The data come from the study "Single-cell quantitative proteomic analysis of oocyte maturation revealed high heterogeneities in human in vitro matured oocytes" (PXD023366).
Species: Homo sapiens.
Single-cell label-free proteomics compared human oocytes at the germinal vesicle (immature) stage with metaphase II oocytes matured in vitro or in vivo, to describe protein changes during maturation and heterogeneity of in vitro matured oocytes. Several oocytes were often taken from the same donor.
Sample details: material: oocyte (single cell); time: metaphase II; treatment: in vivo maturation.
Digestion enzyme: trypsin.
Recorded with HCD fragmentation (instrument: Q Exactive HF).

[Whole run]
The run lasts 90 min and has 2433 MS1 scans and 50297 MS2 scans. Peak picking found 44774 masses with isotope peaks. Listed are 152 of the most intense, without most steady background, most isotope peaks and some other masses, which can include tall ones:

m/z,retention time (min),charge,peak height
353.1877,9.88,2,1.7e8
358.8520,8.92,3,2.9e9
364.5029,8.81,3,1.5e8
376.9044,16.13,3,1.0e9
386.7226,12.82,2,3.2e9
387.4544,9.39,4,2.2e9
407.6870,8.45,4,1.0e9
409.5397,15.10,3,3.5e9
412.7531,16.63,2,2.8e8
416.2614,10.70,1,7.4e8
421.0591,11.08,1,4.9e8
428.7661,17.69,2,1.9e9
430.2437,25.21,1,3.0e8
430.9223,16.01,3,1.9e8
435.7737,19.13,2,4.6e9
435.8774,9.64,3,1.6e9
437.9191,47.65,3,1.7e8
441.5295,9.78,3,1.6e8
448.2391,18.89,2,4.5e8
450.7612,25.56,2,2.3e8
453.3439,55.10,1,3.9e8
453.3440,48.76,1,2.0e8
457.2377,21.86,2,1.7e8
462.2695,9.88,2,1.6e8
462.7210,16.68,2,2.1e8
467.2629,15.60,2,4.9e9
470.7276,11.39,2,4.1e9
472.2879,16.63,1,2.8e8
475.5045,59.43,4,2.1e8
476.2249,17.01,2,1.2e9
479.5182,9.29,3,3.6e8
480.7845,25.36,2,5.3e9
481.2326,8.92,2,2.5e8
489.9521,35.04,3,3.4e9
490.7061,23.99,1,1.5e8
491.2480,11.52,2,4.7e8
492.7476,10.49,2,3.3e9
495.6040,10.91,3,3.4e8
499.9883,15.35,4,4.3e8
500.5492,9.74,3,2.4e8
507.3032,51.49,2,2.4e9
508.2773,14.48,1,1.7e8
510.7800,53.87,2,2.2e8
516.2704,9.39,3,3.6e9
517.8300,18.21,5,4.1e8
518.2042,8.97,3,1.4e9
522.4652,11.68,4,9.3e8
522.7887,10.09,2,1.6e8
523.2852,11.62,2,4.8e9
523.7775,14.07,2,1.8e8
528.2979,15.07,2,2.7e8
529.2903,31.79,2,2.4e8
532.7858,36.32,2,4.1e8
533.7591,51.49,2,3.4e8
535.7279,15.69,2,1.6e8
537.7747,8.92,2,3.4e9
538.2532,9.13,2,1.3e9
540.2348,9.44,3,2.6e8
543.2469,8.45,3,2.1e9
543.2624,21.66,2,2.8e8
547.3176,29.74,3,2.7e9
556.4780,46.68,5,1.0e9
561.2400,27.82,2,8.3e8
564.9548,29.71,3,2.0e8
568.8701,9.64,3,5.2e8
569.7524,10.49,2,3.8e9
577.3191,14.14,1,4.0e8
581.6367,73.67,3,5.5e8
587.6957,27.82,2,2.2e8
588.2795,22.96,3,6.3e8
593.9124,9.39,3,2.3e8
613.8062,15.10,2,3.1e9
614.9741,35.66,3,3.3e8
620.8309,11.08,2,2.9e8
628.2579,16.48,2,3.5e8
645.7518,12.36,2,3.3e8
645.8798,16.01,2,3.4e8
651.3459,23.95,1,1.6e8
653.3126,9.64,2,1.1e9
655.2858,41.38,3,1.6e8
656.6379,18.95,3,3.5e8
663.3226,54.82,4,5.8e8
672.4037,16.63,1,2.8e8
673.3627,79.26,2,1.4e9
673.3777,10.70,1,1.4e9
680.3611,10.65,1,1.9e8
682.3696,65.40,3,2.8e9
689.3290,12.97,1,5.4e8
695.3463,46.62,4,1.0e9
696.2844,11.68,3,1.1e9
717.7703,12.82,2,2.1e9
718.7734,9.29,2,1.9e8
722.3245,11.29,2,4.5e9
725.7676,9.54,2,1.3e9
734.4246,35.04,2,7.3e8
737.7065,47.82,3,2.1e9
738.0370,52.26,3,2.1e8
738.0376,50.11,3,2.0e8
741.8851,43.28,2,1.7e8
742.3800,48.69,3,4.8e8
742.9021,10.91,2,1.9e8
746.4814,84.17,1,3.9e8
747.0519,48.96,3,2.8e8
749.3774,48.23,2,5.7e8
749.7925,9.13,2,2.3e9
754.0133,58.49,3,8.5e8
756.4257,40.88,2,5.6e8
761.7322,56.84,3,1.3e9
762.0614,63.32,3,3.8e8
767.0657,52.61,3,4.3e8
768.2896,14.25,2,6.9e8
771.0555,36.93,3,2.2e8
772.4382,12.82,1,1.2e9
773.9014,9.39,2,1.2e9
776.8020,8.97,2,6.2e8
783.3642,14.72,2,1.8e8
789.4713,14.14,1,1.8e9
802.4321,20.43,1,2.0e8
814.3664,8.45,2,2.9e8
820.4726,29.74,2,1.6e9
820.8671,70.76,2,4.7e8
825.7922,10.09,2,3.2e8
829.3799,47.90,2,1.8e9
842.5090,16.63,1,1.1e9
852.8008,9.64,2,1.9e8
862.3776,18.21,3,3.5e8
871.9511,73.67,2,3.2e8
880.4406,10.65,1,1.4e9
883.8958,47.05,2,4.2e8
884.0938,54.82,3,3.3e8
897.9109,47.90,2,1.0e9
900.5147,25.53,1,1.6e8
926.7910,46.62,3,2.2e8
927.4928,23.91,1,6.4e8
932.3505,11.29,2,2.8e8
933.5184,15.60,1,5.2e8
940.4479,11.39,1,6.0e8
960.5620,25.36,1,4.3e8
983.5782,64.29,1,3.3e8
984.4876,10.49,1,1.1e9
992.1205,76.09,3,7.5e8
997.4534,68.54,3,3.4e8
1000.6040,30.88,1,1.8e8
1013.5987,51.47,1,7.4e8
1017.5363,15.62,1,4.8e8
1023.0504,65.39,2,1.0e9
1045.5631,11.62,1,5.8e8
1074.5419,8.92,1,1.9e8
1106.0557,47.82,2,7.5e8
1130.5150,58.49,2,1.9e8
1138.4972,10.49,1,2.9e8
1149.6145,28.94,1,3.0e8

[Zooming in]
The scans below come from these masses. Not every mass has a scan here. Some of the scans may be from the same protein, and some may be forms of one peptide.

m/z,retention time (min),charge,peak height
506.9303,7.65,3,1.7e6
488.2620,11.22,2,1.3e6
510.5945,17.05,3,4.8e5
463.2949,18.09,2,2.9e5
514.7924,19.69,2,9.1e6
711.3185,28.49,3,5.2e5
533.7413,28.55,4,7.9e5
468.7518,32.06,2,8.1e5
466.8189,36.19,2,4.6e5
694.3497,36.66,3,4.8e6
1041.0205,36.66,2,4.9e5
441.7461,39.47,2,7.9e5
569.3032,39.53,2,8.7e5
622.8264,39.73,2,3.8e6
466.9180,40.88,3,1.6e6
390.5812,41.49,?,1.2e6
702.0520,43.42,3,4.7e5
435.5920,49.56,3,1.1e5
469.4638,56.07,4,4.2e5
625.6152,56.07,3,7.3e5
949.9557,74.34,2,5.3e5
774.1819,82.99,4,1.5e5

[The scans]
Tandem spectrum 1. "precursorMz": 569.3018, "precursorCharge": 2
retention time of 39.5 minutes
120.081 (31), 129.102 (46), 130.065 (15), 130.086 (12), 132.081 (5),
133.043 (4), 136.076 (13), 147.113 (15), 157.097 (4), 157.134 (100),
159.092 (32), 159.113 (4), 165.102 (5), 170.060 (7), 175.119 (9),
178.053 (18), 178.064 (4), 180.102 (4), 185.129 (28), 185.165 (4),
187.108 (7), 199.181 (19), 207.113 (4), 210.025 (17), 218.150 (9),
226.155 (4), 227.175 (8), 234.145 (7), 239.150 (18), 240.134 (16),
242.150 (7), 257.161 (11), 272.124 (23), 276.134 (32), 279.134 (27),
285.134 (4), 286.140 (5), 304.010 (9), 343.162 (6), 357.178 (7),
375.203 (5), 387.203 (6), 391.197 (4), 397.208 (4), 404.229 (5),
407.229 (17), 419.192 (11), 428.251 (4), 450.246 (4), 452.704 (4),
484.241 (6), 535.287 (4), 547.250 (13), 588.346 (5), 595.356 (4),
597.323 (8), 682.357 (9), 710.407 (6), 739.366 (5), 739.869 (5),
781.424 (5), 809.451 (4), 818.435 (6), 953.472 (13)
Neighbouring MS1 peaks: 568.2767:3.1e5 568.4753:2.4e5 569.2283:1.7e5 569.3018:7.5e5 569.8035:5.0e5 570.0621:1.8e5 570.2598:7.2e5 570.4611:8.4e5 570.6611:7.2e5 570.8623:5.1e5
Peak labels: 120.081 is imm(F) | 136.076 is imm(Y) | 157.134 is a2 | 185.129 is b2 | 242.150 is b3 | 272.124 is internal GDV | 279.134 is y2 | 286.140 is internal IGD | 357.178 is b4 | 375.203 is internal VFQ | 404.229 is internal FQK | 407.229 is y3 | 419.192 is internal GDVF | 535.287 is y4 | 682.357 is y5 | 781.424 is y6 | 953.472 is y8
Assignment: AIGDVFQKPY
Confidence in the match: 0.99
From: Protein phosphatase 1F (PPM1F, P49593)

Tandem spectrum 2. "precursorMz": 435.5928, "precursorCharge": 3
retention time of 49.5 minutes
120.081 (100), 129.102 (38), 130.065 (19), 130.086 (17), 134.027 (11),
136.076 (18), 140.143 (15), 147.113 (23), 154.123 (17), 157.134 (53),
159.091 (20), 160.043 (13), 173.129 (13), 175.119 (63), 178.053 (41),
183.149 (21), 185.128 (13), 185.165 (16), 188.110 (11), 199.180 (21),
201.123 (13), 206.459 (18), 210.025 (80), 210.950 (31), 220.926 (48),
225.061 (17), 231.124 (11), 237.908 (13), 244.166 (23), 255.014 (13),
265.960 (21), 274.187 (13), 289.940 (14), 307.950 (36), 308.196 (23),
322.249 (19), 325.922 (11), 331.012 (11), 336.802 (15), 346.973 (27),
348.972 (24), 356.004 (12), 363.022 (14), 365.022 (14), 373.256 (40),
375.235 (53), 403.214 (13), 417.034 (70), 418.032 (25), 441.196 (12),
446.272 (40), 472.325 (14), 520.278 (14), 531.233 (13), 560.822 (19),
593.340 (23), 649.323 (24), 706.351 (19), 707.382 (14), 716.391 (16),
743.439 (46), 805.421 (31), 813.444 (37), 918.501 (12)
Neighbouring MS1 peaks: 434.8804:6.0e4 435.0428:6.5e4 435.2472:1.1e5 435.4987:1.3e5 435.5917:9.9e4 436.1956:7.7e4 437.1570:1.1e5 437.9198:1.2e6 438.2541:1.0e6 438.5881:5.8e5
Peak labels: 157.134 is a2 | 175.119 is y1 | 185.128 is b2 | 274.187 is y2 | 373.256 is y3 | 472.325 is y4 | 560.822 is y10++ | 716.391 is y6 | 813.444 is y7
Assignment: AIPPIPDEVVVR
Confidence in the match: 0.99
From: Transducin-like enhancer protein 7 (TLE7, A0A1W2PR48)
Probable co-eluting peptide: KHPEVDVLINFASLR, charge 4, m/z 435.25; its peaks: 375.235 is y3 | 446.272 is y4 | 593.340 is y5 | 706.351 is b6 | 707.382 is y6 | 805.421 is b7 | 918.501 is b8

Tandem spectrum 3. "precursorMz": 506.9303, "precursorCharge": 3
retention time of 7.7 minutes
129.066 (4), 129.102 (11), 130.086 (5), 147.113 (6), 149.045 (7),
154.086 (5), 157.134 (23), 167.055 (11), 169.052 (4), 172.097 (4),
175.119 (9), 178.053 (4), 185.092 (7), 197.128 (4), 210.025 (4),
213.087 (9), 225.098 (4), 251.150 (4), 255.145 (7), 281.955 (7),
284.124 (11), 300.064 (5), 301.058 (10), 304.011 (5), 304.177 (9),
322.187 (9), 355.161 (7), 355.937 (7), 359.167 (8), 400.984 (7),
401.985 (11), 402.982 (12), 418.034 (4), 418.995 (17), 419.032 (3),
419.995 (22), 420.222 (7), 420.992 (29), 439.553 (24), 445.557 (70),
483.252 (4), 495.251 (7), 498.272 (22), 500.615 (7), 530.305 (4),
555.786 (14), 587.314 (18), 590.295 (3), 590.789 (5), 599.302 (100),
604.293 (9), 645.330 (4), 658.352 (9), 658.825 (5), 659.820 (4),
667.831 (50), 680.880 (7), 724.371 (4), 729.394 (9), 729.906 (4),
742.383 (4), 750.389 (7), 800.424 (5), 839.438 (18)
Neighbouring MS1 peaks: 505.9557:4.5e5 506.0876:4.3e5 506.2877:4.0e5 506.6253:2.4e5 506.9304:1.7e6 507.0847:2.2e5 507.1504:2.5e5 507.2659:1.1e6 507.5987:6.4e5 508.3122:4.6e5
Peak labels: 157.134 is a2 | 175.119 is y1 | 255.145 is y2-NH3 | 304.177 is b3-H2O | 322.187 is b3 | 359.167 is internal SDR | 420.222 is y8++ | 445.557 is y12+++ | 483.252 is y13+++ | 498.272 is y9++ | 555.786 is y10++ | 590.295 is y11-H2O++ | 590.789 is y11-NH3++ | 599.302 is y11++ | 645.330 is y6 | 658.825 is y12-H2O++ | 667.831 is y12++ | 724.371 is y13++ | 742.383 is y7 | 839.438 is y8
Assignment: ALHSDRPPSASQPR
Confidence in the match: 0.99
From: von Willebrand factor A domain-containing protein 5A (VWA5A, O00534)
Probable co-eluting peptide: DPAAAPATGNK, charge 2, m/z 506.76; its peaks: 147.113 is y1 | 213.087 is b2 | 284.124 is b3 | 355.161 is b4 | 587.314 is y6 | 658.352 is y7 | 729.394 is y8 | 800.424 is y9

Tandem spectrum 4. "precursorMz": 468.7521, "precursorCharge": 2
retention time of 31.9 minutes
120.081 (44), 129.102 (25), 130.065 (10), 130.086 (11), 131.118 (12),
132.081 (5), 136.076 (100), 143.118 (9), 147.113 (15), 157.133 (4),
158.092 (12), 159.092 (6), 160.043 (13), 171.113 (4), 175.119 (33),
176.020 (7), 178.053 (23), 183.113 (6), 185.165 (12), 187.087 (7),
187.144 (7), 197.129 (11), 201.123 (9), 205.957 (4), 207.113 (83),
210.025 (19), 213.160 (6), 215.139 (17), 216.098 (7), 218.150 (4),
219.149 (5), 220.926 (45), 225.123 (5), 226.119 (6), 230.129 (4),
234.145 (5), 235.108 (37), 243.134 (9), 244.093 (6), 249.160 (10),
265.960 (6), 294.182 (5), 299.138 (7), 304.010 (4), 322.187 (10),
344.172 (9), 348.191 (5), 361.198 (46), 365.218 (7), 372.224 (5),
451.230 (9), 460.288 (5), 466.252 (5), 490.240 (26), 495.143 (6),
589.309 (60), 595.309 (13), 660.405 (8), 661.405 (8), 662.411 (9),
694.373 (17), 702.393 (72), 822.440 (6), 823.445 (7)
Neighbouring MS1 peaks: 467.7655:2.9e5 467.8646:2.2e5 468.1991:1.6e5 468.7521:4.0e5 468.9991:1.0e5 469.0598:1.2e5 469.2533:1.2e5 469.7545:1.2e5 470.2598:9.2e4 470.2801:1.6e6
Peak labels: 136.076 is imm(Y) | 158.092 is y1-NH3 | 159.092 is imm(W) | 175.119 is y1 | 185.165 is internal IV-CO | 207.113 is a2 | 213.160 is internal IV | 235.108 is b2 | 344.172 is y2-NH3 | 348.191 is b3 | 361.198 is y2 | 490.240 is y3 | 589.309 is y4 | 702.393 is y5
Assignment: AYIVEWR
Confidence in the match: 0.99
From: Cullin-5 (CUL5, Q93034)

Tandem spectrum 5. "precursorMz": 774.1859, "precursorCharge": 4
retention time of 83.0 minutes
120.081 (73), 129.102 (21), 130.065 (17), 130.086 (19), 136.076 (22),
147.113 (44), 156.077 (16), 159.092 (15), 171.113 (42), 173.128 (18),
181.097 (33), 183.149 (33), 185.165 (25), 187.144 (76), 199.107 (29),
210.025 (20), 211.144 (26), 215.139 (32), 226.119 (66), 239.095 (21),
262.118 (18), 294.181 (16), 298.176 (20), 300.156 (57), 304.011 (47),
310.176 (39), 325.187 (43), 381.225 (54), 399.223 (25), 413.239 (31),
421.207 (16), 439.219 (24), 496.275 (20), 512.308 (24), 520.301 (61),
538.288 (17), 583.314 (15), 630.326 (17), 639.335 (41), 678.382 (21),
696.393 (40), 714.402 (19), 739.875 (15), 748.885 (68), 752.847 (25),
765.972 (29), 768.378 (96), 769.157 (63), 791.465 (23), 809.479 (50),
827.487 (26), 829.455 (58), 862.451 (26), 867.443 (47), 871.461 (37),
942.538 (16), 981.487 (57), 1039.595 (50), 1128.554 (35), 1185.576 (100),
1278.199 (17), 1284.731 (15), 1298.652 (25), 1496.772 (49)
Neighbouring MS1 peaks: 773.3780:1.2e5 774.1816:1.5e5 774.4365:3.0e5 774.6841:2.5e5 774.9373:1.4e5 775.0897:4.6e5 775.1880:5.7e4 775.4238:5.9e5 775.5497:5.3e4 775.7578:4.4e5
Peak labels: 120.081 is imm(F) | 129.102 is y1-H2O | 130.086 is y1-NH3 | 147.113 is y1 | 187.144 is a2 | 215.139 is b2 | 294.181 is b3-H2O | 298.176 is internal PLS | 325.187 is internal PQV | 381.225 is y3 | 399.223 is internal PLST | 520.301 is y9++ | 829.455 is y7 | 942.538 is y8 | 1039.595 is y9 | 1278.199 is y23++
Assignment: TLPQVFLTESLLRPSEGSVPLSTFLPHK
Confidence in the match: 0.90
From: F-box/WD repeat-containing protein 12 (FBXW12, Q6X9E4)
Probable co-eluting peptide: LGEIVTTIPTIGFNVETVEYK, charge 3, m/z 775.09; its peaks: 171.113 is b2 | 300.156 is b3 | 310.176 is y2 | 413.239 is b4 | 439.219 is y3 | 512.308 is b5 | 538.288 is y4 | 639.335 is y5 | 714.402 is b7 | 768.378 is y6 | 827.487 is b8 | 867.443 is y7 | 981.487 is y8 | 1128.554 is y9 | 1185.576 is y10 | 1496.772 is y13

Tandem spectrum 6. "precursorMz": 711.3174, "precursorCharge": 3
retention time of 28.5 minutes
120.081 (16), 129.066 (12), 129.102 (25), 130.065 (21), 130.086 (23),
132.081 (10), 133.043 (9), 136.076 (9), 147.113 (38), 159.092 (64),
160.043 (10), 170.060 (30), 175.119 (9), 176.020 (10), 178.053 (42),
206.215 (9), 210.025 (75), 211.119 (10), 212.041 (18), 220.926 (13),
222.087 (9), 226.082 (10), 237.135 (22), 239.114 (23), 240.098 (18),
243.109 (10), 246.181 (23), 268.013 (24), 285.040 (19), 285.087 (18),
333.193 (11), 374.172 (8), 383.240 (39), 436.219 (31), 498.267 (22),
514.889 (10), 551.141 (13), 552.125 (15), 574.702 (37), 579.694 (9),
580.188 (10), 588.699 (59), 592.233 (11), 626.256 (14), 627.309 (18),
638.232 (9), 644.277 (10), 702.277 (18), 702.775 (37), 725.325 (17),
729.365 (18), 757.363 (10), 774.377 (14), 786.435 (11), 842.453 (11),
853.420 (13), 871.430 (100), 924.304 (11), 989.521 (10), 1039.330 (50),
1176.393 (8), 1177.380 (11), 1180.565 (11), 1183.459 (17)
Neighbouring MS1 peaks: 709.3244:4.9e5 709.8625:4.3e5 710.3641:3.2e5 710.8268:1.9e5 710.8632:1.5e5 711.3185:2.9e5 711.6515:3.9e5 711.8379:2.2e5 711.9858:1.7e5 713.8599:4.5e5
Peak labels: 120.081 is imm(F) | 129.102 is y1-H2O | 130.086 is y1-NH3 | 133.043 is imm(C(cam)) | 147.113 is y1 | 159.092 is imm(W) | 333.193 is y2 | 729.365 is y6 | 842.453 is y7
Assignment: WDC[Carbamidomethyl]SNFTNQHLGTHTWK
Confidence in the match: 0.90
From: F-box/WD repeat-containing protein 12 (FBXW12, Q6X9E4)

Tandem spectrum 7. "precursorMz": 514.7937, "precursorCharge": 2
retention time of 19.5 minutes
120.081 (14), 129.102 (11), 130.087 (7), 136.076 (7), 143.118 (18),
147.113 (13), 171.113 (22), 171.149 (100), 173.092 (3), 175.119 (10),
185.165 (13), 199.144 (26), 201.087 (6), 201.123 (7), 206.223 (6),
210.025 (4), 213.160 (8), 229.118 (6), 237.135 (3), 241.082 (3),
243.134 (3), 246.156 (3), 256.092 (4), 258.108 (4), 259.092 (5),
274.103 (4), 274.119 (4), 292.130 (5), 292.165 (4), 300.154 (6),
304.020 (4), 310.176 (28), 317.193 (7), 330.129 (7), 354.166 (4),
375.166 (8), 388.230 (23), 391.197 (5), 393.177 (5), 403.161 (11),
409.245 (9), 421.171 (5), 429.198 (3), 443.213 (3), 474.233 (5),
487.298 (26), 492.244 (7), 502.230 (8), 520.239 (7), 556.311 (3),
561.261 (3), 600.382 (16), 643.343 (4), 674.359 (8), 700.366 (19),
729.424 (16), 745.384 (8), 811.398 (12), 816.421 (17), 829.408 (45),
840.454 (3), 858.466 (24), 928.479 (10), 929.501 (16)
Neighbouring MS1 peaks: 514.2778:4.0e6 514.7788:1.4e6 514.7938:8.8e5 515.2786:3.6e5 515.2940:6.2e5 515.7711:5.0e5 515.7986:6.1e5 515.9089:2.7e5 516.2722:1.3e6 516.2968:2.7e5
Peak labels: 143.118 is a2 | 171.113 is b2 | 175.119 is y1 | 246.156 is y2 | 300.154 is b3 | 317.193 is y3 | 330.129 is internal AEE | 388.230 is y4 | 429.198 is b4 | 443.213 is internal AEEL | 487.298 is y5 | 600.382 is y6 | 729.424 is y7 | 840.454 is y8-H2O | 858.466 is y8 | 929.501 is y9
Assignment: VAEELVAAAR
Confidence in the match: 0.99
From: Protein phosphatase 1F (PPM1F, P49593)
Probable co-eluting peptide: VVEGSFVYK, charge 2, m/z 514.28; its peaks: 147.113 is y1 | 199.144 is b2 | 310.176 is y2 | 409.245 is y3 | 556.311 is y4 | 643.343 is y5 | 700.366 is y6 | 829.408 is y7 | 928.479 is y8

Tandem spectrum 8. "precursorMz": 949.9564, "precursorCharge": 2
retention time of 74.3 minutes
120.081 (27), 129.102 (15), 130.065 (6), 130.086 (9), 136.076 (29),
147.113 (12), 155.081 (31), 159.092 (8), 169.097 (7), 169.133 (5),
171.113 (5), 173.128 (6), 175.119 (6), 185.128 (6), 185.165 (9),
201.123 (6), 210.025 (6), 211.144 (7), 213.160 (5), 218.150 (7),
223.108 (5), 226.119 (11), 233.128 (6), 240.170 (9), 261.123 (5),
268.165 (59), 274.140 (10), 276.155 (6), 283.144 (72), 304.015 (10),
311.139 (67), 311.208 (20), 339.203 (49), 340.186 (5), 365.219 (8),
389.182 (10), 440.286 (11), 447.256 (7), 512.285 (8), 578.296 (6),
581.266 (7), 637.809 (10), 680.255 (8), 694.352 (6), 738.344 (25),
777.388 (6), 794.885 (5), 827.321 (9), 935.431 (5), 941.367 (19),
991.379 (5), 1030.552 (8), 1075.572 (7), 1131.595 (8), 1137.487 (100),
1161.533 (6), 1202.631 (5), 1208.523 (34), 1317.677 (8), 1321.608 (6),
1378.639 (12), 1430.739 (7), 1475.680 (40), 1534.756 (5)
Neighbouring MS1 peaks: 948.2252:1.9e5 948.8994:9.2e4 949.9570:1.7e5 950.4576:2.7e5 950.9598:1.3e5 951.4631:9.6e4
Peak labels: 120.081 is imm(F) | 129.102 is y1-H2O | 130.086 is y1-NH3 | 136.076 is imm(Y) | 147.113 is y1 | 155.081 is internal PG | 169.097 is internal AP | 171.113 is internal GL | 185.128 is internal LA | 211.144 is internal LP | 268.165 is internal LPG | 276.155 is y2 | 283.144 is a2 | 311.139 is b2 | 339.203 is internal PGLA | 578.296 is b5 | 680.255 is y5 | 738.344 is y13++ | 794.885 is y14++ | 827.321 is y6 | 941.367 is y7 | 1137.487 is y9 | 1202.631 is b11-NH3 | 1208.523 is y10 | 1321.608 is y11 | 1378.639 is y12 | 1475.680 is y13
Assignment: FYLPGLAPVNFC[Carbamidomethyl]DEEK
Confidence in the match: 0.99
From: Transmembrane 9 superfamily member 2 (TM9SF2, Q99805)

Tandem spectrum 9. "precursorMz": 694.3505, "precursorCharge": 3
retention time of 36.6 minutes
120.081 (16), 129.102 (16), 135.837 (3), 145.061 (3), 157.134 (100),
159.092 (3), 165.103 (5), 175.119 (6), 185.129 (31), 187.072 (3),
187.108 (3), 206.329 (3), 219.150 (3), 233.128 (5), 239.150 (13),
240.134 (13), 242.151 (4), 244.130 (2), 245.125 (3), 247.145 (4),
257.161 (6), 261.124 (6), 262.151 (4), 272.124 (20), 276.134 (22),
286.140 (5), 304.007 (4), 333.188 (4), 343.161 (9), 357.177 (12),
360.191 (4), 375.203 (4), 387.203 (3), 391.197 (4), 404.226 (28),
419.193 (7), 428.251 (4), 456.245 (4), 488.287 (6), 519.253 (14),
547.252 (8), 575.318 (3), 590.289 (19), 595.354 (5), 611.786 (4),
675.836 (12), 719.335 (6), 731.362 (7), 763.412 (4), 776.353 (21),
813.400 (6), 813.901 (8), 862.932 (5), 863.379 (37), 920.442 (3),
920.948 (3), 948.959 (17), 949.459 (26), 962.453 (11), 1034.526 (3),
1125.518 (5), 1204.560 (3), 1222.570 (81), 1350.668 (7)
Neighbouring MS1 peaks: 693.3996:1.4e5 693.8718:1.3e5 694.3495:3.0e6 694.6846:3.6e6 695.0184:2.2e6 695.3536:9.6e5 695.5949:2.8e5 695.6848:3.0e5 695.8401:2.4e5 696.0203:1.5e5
Compared with scan 1, this peptide measures about 943.44 Da heavier. The peaks in common include that scan's b2, b3 and b4. Moved by the same mass: scan 1's y2 to 1222.570 (y12 here), y3 to 1350.668 (y13 here).
Peak labels: 120.081 is imm(F) | 145.061 is internal SG | 157.134 is a2 | 175.119 is y1 | 185.129 is b2 | 187.072 is internal GE | 187.108 is internal VS | 219.150 is internal VF-CO | 233.128 is internal PY-CO | 242.151 is b3 | 244.130 is internal VSG | 245.125 is y2-NH3 | 247.145 is internal VF | 257.161 is internal QK | 261.124 is internal PY | 262.151 is y2 | 272.124 is internal GDV | 276.134 is internal FQ | 286.140 is internal IGD | 333.188 is y3 | 357.177 is b4 | 360.191 is internal PYV | 375.203 is internal VFQ | 387.203 is y4-NH3 | 404.226 is y4 | 419.193 is internal GDVF | 428.251 is a5 | 456.245 is b5 | 488.287 is internal KPYV | 519.253 is y5 | 590.289 is y6 | 611.786 is y12++ | 675.836 is y13++ | 719.335 is y7 | 776.353 is y8 | 813.400 is y15++ | 813.901 is y15++ iso1 | 862.932 is y16++ | 863.379 is y9 | 920.442 is y17++ | 920.948 is y17++ iso1 | 948.959 is y18++ | 949.459 is y18++ iso1 | 962.453 is y10 | 1125.518 is y11 | 1204.560 is y12-H2O | 1222.570 is y12 | 1350.668 is y13
Assignment: AIGDVFQKPYVSGEADAASR
Confidence in the match: 0.99
From: Protein phosphatase 1F (PPM1F, P49593)

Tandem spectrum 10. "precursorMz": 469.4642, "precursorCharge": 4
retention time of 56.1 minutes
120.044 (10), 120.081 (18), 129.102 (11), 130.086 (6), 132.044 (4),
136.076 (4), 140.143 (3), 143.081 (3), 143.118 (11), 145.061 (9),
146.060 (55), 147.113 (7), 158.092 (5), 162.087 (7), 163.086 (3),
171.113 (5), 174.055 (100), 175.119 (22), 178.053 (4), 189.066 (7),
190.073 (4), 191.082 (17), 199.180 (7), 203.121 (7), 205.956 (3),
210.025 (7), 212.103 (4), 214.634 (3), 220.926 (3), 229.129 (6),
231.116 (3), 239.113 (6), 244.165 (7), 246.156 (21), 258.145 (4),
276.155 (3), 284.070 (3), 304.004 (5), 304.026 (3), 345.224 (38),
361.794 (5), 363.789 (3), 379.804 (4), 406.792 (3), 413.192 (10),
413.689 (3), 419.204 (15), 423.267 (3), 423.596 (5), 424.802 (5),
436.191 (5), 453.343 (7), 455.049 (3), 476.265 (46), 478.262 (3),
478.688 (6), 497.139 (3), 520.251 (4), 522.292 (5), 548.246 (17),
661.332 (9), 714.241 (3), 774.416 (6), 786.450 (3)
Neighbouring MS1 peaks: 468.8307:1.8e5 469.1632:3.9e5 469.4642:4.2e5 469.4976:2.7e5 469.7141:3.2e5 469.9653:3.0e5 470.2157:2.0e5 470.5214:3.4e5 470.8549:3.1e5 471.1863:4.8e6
Peak labels: 120.081 is imm(F) | 158.092 is y1-NH3 | 175.119 is y1 | 229.129 is y2-NH3 | 246.156 is y2 | 345.224 is y3 | 419.204 is b3 | 476.265 is y4 | 478.688 is b7++ | 520.251 is a4 | 548.246 is b4 | 661.332 is b5 | 774.416 is b6
Assignment: RFDEILEASDGIMVAR + an iron(III) ion in place of three protons (+52.911 Da) (site open)
Confidence in the match: 0.90
From: Pyruvate kinase PKM (PKM, P14618)

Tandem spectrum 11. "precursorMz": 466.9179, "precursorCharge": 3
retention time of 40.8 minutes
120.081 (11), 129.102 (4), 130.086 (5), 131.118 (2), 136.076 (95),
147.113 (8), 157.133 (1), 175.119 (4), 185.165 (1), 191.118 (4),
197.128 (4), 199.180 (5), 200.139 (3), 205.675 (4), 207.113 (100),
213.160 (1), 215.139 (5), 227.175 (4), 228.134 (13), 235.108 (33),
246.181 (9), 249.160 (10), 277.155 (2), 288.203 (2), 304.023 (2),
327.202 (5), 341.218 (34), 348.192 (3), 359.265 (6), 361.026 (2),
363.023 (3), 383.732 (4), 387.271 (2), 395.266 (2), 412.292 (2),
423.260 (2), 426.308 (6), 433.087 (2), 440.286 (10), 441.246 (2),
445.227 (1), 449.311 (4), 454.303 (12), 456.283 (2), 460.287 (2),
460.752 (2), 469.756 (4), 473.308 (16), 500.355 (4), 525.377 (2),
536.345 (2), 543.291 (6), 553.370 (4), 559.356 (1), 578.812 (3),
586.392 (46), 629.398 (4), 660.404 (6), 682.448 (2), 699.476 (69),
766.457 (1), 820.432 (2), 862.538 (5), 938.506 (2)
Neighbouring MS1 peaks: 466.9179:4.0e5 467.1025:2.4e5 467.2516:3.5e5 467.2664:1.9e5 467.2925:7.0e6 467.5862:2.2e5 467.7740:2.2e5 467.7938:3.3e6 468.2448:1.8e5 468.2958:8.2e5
Peak labels: 120.081 is imm(F) | 175.119 is y1 | 215.139 is a2 | 288.203 is y2 | 383.732 is y6++ | 387.271 is y3 | 441.246 is y7++ | 460.752 is y8-H2O++ | 469.756 is y8++ | 500.355 is y4 | 543.291 is y9++ | 578.812 is y10++ | 629.398 is y5 | 766.457 is y6 | 938.506 is y8
Assignment: ELAFGDHELVIR
Confidence in the match: 0.90
From: Sodium/hydrogen exchanger 6 (SLC9A6, Q92581)
Probable co-eluting peptide: AYILNLVK, charge 2, m/z 467.29; its peaks: 147.113 is y1 | 235.108 is b2 | 246.181 is y2 | 348.192 is b3 | 359.265 is y3 | 473.308 is y4 | 586.392 is y5 | 699.476 is y6 | 862.538 is y7

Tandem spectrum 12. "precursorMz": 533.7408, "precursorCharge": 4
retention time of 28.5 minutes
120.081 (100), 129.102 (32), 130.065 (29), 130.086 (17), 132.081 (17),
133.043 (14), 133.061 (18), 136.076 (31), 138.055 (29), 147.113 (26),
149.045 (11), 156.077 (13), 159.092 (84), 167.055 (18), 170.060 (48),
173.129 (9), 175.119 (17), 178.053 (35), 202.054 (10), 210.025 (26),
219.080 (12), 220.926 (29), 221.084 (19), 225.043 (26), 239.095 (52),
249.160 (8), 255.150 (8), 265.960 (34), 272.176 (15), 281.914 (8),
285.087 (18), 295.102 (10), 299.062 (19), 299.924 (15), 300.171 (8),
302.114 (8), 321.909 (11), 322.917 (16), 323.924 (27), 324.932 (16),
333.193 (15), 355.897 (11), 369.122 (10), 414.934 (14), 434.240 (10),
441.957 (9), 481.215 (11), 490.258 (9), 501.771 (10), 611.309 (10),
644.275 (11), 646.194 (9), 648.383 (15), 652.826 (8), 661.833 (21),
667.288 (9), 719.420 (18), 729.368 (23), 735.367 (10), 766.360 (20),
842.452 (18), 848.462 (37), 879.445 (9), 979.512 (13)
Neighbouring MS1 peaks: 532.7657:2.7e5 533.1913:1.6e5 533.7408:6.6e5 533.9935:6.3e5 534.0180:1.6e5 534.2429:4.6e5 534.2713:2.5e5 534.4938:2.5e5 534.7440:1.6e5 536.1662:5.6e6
Same neutral mass as scan 6, at another charge and at about the same time. Recurring here: that scan's y1, y2, y6 and y7.
Peak labels: 120.081 is imm(F) | 129.102 is y1-H2O | 130.086 is y1-NH3 | 133.043 is imm(C(cam)) | 147.113 is y1 | 159.092 is imm(W) | 302.114 is b2 | 333.193 is y2 | 434.240 is y3 | 481.215 is internal TNQH | 490.258 is y8++ | 611.309 is y10++ | 646.194 is b5-NH3 | 652.826 is y11-H2O++ | 661.833 is y11++ | 729.368 is y6 | 735.367 is y12++ | 842.452 is y7 | 979.512 is y8
Assignment: WDC[Carbamidomethyl]SNFTNQHLGTHTWK
Confidence in the match: 0.99
From: F-box/WD repeat-containing protein 12 (FBXW12, Q6X9E4)

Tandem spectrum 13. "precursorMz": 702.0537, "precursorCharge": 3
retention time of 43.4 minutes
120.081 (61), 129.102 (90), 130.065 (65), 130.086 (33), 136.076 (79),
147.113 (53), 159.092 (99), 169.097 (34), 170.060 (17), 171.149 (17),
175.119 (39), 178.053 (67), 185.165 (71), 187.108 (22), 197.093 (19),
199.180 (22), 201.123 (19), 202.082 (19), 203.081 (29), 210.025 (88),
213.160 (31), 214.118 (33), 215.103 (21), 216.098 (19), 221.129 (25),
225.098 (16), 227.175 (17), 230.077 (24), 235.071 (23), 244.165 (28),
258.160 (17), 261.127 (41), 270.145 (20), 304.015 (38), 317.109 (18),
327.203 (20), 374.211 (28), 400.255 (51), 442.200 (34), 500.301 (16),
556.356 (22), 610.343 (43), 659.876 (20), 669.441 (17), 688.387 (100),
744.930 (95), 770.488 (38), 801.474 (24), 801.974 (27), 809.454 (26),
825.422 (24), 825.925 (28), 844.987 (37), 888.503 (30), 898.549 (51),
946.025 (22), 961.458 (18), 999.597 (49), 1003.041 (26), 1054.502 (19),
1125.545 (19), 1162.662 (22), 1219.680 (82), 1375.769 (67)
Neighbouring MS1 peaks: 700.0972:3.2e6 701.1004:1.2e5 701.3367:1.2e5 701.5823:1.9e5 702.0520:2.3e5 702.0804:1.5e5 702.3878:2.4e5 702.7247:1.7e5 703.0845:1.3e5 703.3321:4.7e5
Peak labels: 129.102 is y1-H2O | 130.086 is y1-NH3 | 136.076 is imm(Y) | 147.113 is y1 | 197.093 is b2-NH3 | 199.180 is internal LI-CO | 201.123 is internal SL | 202.082 is internal NN[Deamidated]-CO | 214.118 is b2 | 227.175 is internal LI | 230.077 is internal NN[Deamidated] | 317.109 is internal NN[Deamidated]S | 327.203 is internal IGVG | 400.255 is y4 | 500.301 is y9++ | 556.356 is y5 | 610.343 is y11++ | 659.876 is y12++ | 669.441 is y6 | 688.387 is y13++ | 744.930 is y14++ | 770.488 is y7 | 801.474 is y15++ | 801.974 is y15++ iso1 | 844.987 is y16++ | 888.503 is y17++ | 898.549 is y8 | 946.025 is y18++ | 999.597 is y9 | 1003.041 is y19++ | 1162.662 is y10 | 1219.680 is y11 | 1375.769 is y13
Assignment: VNN[Deamidated]SSLIGVGYTQTLRPGVK
Confidence in the match: 0.90
Lower-ranked matches: VN[Deamidated]NSSLIGVGYTQTLRPGVK, probability 0.05
From: Non-selective voltage-gated ion channel VDAC2 (VDAC2, P45880)

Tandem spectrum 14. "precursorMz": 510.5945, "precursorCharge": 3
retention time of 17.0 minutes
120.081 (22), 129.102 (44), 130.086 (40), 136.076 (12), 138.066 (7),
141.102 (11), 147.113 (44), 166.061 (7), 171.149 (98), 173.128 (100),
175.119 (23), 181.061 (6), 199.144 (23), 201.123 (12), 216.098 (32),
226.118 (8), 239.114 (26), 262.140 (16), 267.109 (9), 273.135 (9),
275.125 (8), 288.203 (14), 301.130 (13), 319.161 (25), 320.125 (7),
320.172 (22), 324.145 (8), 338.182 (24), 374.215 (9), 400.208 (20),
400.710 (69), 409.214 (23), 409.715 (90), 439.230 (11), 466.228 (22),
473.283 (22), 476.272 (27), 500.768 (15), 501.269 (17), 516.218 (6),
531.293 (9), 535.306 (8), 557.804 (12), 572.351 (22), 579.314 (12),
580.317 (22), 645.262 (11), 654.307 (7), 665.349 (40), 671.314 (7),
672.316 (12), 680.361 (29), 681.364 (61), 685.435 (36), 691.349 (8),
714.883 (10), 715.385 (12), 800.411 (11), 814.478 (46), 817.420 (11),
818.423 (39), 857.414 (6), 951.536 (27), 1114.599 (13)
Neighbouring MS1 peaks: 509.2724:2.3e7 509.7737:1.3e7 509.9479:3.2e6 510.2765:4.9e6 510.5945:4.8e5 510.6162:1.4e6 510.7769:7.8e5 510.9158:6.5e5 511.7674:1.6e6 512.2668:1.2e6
Peak labels: 129.102 is y1-H2O | 130.086 is y1-NH3 | 147.113 is y1 | 171.149 is a2 | 199.144 is b2 | 476.272 is y4 | 579.314 is b6
Assignment: VVTAAHC[Carbamidomethyl]LDSLSEK
Confidence in the match: 0.90
From: Ovochymase-1 (OVCH1, Q7RTY7)
Probable co-eluting peptide: SLHTLFGDK, charge 2, m/z 509.27; its peaks: 201.123 is b2 | 262.140 is y2 | 319.161 is y3 | 338.182 is b3 | 439.230 is b4 | 466.228 is y4 | 680.361 is y6 | 817.420 is y7

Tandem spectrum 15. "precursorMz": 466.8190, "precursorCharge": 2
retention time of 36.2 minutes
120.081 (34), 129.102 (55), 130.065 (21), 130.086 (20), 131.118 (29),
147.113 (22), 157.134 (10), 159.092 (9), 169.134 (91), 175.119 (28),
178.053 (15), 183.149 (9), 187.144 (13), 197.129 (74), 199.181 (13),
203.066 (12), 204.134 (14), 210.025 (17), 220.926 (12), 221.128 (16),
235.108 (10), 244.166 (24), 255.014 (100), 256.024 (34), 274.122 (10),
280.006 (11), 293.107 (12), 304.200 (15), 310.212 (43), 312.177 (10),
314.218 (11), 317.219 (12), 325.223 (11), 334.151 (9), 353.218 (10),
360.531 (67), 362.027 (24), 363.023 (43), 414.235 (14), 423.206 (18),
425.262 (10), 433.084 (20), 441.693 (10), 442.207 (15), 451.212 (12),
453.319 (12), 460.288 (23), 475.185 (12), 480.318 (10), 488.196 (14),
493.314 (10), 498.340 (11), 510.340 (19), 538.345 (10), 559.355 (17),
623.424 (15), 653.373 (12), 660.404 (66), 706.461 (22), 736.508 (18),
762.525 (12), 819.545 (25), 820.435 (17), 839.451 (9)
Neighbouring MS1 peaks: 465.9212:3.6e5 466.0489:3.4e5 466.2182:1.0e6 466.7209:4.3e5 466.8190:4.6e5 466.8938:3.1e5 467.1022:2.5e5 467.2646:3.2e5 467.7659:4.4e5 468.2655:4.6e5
Peak labels: 120.081 is imm(F) | 129.102 is y1-H2O | 130.086 is y1-NH3 | 147.113 is y1
Assignment: KKVIAVFK
Confidence in the match: 0.60
From: Midasin (MDN1, Q9NU22), if the peptide is right
Probable co-eluting peptide: ISDEDWDIIHR, charge 3, m/z 466.89; its peaks: 175.119 is y1 | 312.177 is y2 | 425.262 is y3 | 538.345 is y4 | 653.373 is y5 | 839.451 is y6

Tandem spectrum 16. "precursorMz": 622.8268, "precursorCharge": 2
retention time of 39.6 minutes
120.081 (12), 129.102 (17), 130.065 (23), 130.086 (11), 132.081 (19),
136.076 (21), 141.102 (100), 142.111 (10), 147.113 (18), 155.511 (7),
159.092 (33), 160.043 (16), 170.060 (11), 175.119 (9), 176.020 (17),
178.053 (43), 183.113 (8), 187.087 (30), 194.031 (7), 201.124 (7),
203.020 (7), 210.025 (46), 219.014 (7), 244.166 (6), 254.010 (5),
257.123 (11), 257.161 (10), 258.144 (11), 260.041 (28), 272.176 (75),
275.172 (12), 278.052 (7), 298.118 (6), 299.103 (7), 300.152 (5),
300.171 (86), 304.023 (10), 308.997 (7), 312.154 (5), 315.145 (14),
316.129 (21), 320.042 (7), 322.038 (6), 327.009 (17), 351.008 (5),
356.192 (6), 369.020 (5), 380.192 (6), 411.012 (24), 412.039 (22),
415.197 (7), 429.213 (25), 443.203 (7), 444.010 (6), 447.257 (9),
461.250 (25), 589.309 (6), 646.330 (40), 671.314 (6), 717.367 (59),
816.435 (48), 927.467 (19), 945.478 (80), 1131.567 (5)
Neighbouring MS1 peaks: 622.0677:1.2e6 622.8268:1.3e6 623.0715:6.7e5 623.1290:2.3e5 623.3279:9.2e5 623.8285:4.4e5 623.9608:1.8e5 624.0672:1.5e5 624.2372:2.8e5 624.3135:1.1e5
Peak labels: 129.102 is y1-H2O | 130.086 is y1-NH3 | 147.113 is y1 | 159.092 is imm(W) | 257.123 is internal AGQ | 257.161 is y2-H2O | 258.144 is y2-NH3 | 272.176 is a2 | 275.172 is y2 | 298.118 is internal WE-H2O | 300.152 is internal EVA | 300.171 is b2 | 315.145 is internal QW | 316.129 is internal WE | 356.192 is internal VAGQ | 415.197 is internal WEV | 429.213 is b3 | 443.203 is internal QWQ | 461.250 is y3 | 589.309 is y4 | 646.330 is y5 | 717.367 is y6 | 816.435 is y7 | 927.467 is y8-H2O | 945.478 is y8 | 1131.567 is y9
Assignment: LWEVAGQWQK
Confidence in the match: 0.99
From: Protein phosphatase 1F (PPM1F, P49593)

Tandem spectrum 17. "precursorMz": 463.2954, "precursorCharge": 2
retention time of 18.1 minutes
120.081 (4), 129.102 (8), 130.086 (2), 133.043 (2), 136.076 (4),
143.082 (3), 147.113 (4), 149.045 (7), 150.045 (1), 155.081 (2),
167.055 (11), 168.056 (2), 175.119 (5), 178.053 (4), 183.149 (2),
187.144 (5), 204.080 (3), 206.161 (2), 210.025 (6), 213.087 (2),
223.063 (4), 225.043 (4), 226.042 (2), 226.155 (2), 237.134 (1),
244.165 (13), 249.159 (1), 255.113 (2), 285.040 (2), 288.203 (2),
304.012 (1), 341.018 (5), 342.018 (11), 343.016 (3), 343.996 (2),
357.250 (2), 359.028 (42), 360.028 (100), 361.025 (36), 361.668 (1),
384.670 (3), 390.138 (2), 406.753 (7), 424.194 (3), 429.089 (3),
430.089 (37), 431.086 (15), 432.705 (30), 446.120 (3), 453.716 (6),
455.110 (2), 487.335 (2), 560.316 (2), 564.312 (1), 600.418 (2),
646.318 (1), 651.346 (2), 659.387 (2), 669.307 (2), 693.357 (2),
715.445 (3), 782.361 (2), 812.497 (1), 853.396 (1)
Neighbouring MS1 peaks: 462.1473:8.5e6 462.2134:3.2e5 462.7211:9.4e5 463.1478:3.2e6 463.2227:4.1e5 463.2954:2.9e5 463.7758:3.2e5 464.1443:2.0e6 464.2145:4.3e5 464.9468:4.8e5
Peak labels: 175.119 is y1 | 183.149 is a2 | 406.753 is y7++ | 487.335 is y4 | 600.418 is y5 | 715.445 is y6 | 812.497 is y7
Assignment: LPDLALKR
Confidence in the match: 0.90
From: F-box/WD repeat-containing protein 12 (FBXW12, Q6X9E4)

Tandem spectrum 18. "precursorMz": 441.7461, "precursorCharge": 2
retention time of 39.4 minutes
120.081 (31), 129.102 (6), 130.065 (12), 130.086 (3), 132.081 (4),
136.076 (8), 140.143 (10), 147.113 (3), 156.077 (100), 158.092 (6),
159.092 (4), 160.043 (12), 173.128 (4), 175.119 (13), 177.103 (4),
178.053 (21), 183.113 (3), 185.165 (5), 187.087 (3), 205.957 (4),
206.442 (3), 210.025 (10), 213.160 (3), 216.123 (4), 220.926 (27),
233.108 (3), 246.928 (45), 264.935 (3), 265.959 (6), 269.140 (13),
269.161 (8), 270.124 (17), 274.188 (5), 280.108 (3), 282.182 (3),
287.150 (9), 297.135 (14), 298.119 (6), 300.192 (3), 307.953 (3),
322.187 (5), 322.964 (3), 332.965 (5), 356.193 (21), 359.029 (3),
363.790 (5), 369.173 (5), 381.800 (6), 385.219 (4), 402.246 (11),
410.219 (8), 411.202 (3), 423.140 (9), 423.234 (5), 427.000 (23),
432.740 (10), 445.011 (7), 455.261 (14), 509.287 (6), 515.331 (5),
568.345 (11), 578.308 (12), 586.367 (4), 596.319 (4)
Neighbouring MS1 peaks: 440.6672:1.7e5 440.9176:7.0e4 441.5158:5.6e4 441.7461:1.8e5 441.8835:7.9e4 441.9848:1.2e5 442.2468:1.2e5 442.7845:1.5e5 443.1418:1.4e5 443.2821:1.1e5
Peak labels: 156.077 is y1 | 159.092 is imm(W) | 269.161 is y2 | 282.182 is internal LVS-H2O | 287.150 is a2 | 297.135 is b2-H2O | 298.119 is b2-NH3 | 300.192 is internal LVS | 356.193 is y3 | 410.219 is b3-H2O | 411.202 is b3-NH3 | 432.740 is p-H2O++ | 455.261 is y4 | 509.287 is b4-H2O | 568.345 is y5 | 596.319 is b5-H2O
Assignment: QWLVSIH
Confidence in the match: 0.99
From: Protein phosphatase 1F (PPM1F, P49593)

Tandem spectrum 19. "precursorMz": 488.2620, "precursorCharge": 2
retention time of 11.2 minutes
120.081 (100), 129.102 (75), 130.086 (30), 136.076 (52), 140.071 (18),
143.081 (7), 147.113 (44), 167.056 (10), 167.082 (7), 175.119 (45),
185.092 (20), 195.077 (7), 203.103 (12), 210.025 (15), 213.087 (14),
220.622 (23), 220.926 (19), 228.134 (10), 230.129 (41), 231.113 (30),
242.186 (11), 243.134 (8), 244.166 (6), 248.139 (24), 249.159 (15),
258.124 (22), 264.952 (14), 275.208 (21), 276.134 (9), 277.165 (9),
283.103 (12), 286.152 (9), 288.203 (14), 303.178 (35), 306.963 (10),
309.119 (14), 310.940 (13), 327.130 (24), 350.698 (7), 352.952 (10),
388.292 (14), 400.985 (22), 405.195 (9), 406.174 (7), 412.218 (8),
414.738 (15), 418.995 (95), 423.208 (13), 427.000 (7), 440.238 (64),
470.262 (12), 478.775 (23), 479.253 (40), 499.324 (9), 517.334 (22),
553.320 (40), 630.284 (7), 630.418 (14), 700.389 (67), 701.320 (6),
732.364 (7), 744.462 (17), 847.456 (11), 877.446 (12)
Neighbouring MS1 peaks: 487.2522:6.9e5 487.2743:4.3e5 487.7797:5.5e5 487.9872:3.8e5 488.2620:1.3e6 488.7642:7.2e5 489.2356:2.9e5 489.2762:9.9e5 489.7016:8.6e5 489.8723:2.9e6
Peak labels: 120.081 is imm(F) | 175.119 is y1 | 248.139 is a2 | 258.124 is b2-H2O | 276.134 is b2 | 277.165 is y4++ | 286.152 is y2-NH3 | 303.178 is y2 | 350.698 is y5++ | 405.195 is b3-H2O | 406.174 is b3-NH3 | 440.238 is y3 | 479.253 is p-H2O++ | 553.320 is y4 | 700.389 is y5 | 847.456 is y6
Assignment: QFFLHQR
Confidence in the match: 0.99
From: F-box/WD repeat-containing protein 12 (FBXW12, Q6X9E4)

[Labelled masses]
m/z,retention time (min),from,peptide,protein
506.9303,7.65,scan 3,ALHSDRPPSASQPR,VWA5A
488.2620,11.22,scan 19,QFFLHQR,FBXW12
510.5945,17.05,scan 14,VVTAAHC[Carbamidomethyl]LDSLSEK,OVCH1
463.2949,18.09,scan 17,LPDLALKR,FBXW12
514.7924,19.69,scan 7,VAEELVAAAR,PPM1F
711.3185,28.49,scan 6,WDC[Carbamidomethyl]SNFTNQHLGTHTWK,FBXW12
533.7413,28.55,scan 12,WDC[Carbamidomethyl]SNFTNQHLGTHTWK,FBXW12
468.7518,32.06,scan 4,AYIVEWR,CUL5
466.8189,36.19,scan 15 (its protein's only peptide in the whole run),KKVIAVFK (uncertain),"MDN1, if the peptide is right (rests on one peptide)"
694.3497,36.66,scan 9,AIGDVFQKPYVSGEADAASR,PPM1F
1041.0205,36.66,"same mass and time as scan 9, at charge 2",AIGDVFQKPYVSGEADAASR,PPM1F
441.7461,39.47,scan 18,QWLVSIH,PPM1F
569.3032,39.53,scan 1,AIGDVFQKPY,PPM1F
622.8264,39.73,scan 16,LWEVAGQWQK,PPM1F
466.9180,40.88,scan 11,ELAFGDHELVIR,SLC9A6
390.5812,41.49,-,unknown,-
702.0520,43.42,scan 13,VNN[Deamidated]SSLIGVGYTQTLRPGVK (site uncertain),VDAC2
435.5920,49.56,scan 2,AIPPIPDEVVVR,TLE7
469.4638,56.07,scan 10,RFDEILEASDGIMVAR + an iron(III) ion in place of three protons (+52.911 Da) (site open),PKM
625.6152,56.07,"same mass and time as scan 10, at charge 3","RFDEILEASDGIMVAR and an iron(III) ion in place of three protons (+52.911 Da), position not fixed by the fragments",PKM
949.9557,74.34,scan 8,FYLPGLAPVNFC[Carbamidomethyl]DEEK,TM9SF2
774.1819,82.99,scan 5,TLPQVFLTESLLRPSEGSVPLSTFLPHK,FBXW12

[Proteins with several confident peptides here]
- Scans 1, 7, 9, 16 and 18: 5 peptides of Protein phosphatase 1F (PPM1F, P49593). These scans cover residues 133-142, 154-160, 327-346 and 389-398 of its 454 residues.
- Scans 5, 6, 12, 17 and 19: 4 peptides of F-box/WD repeat-containing protein 12 (FBXW12, Q6X9E4). These scans cover residues 5-12, 50-73 and 255-282 of its 464 residues.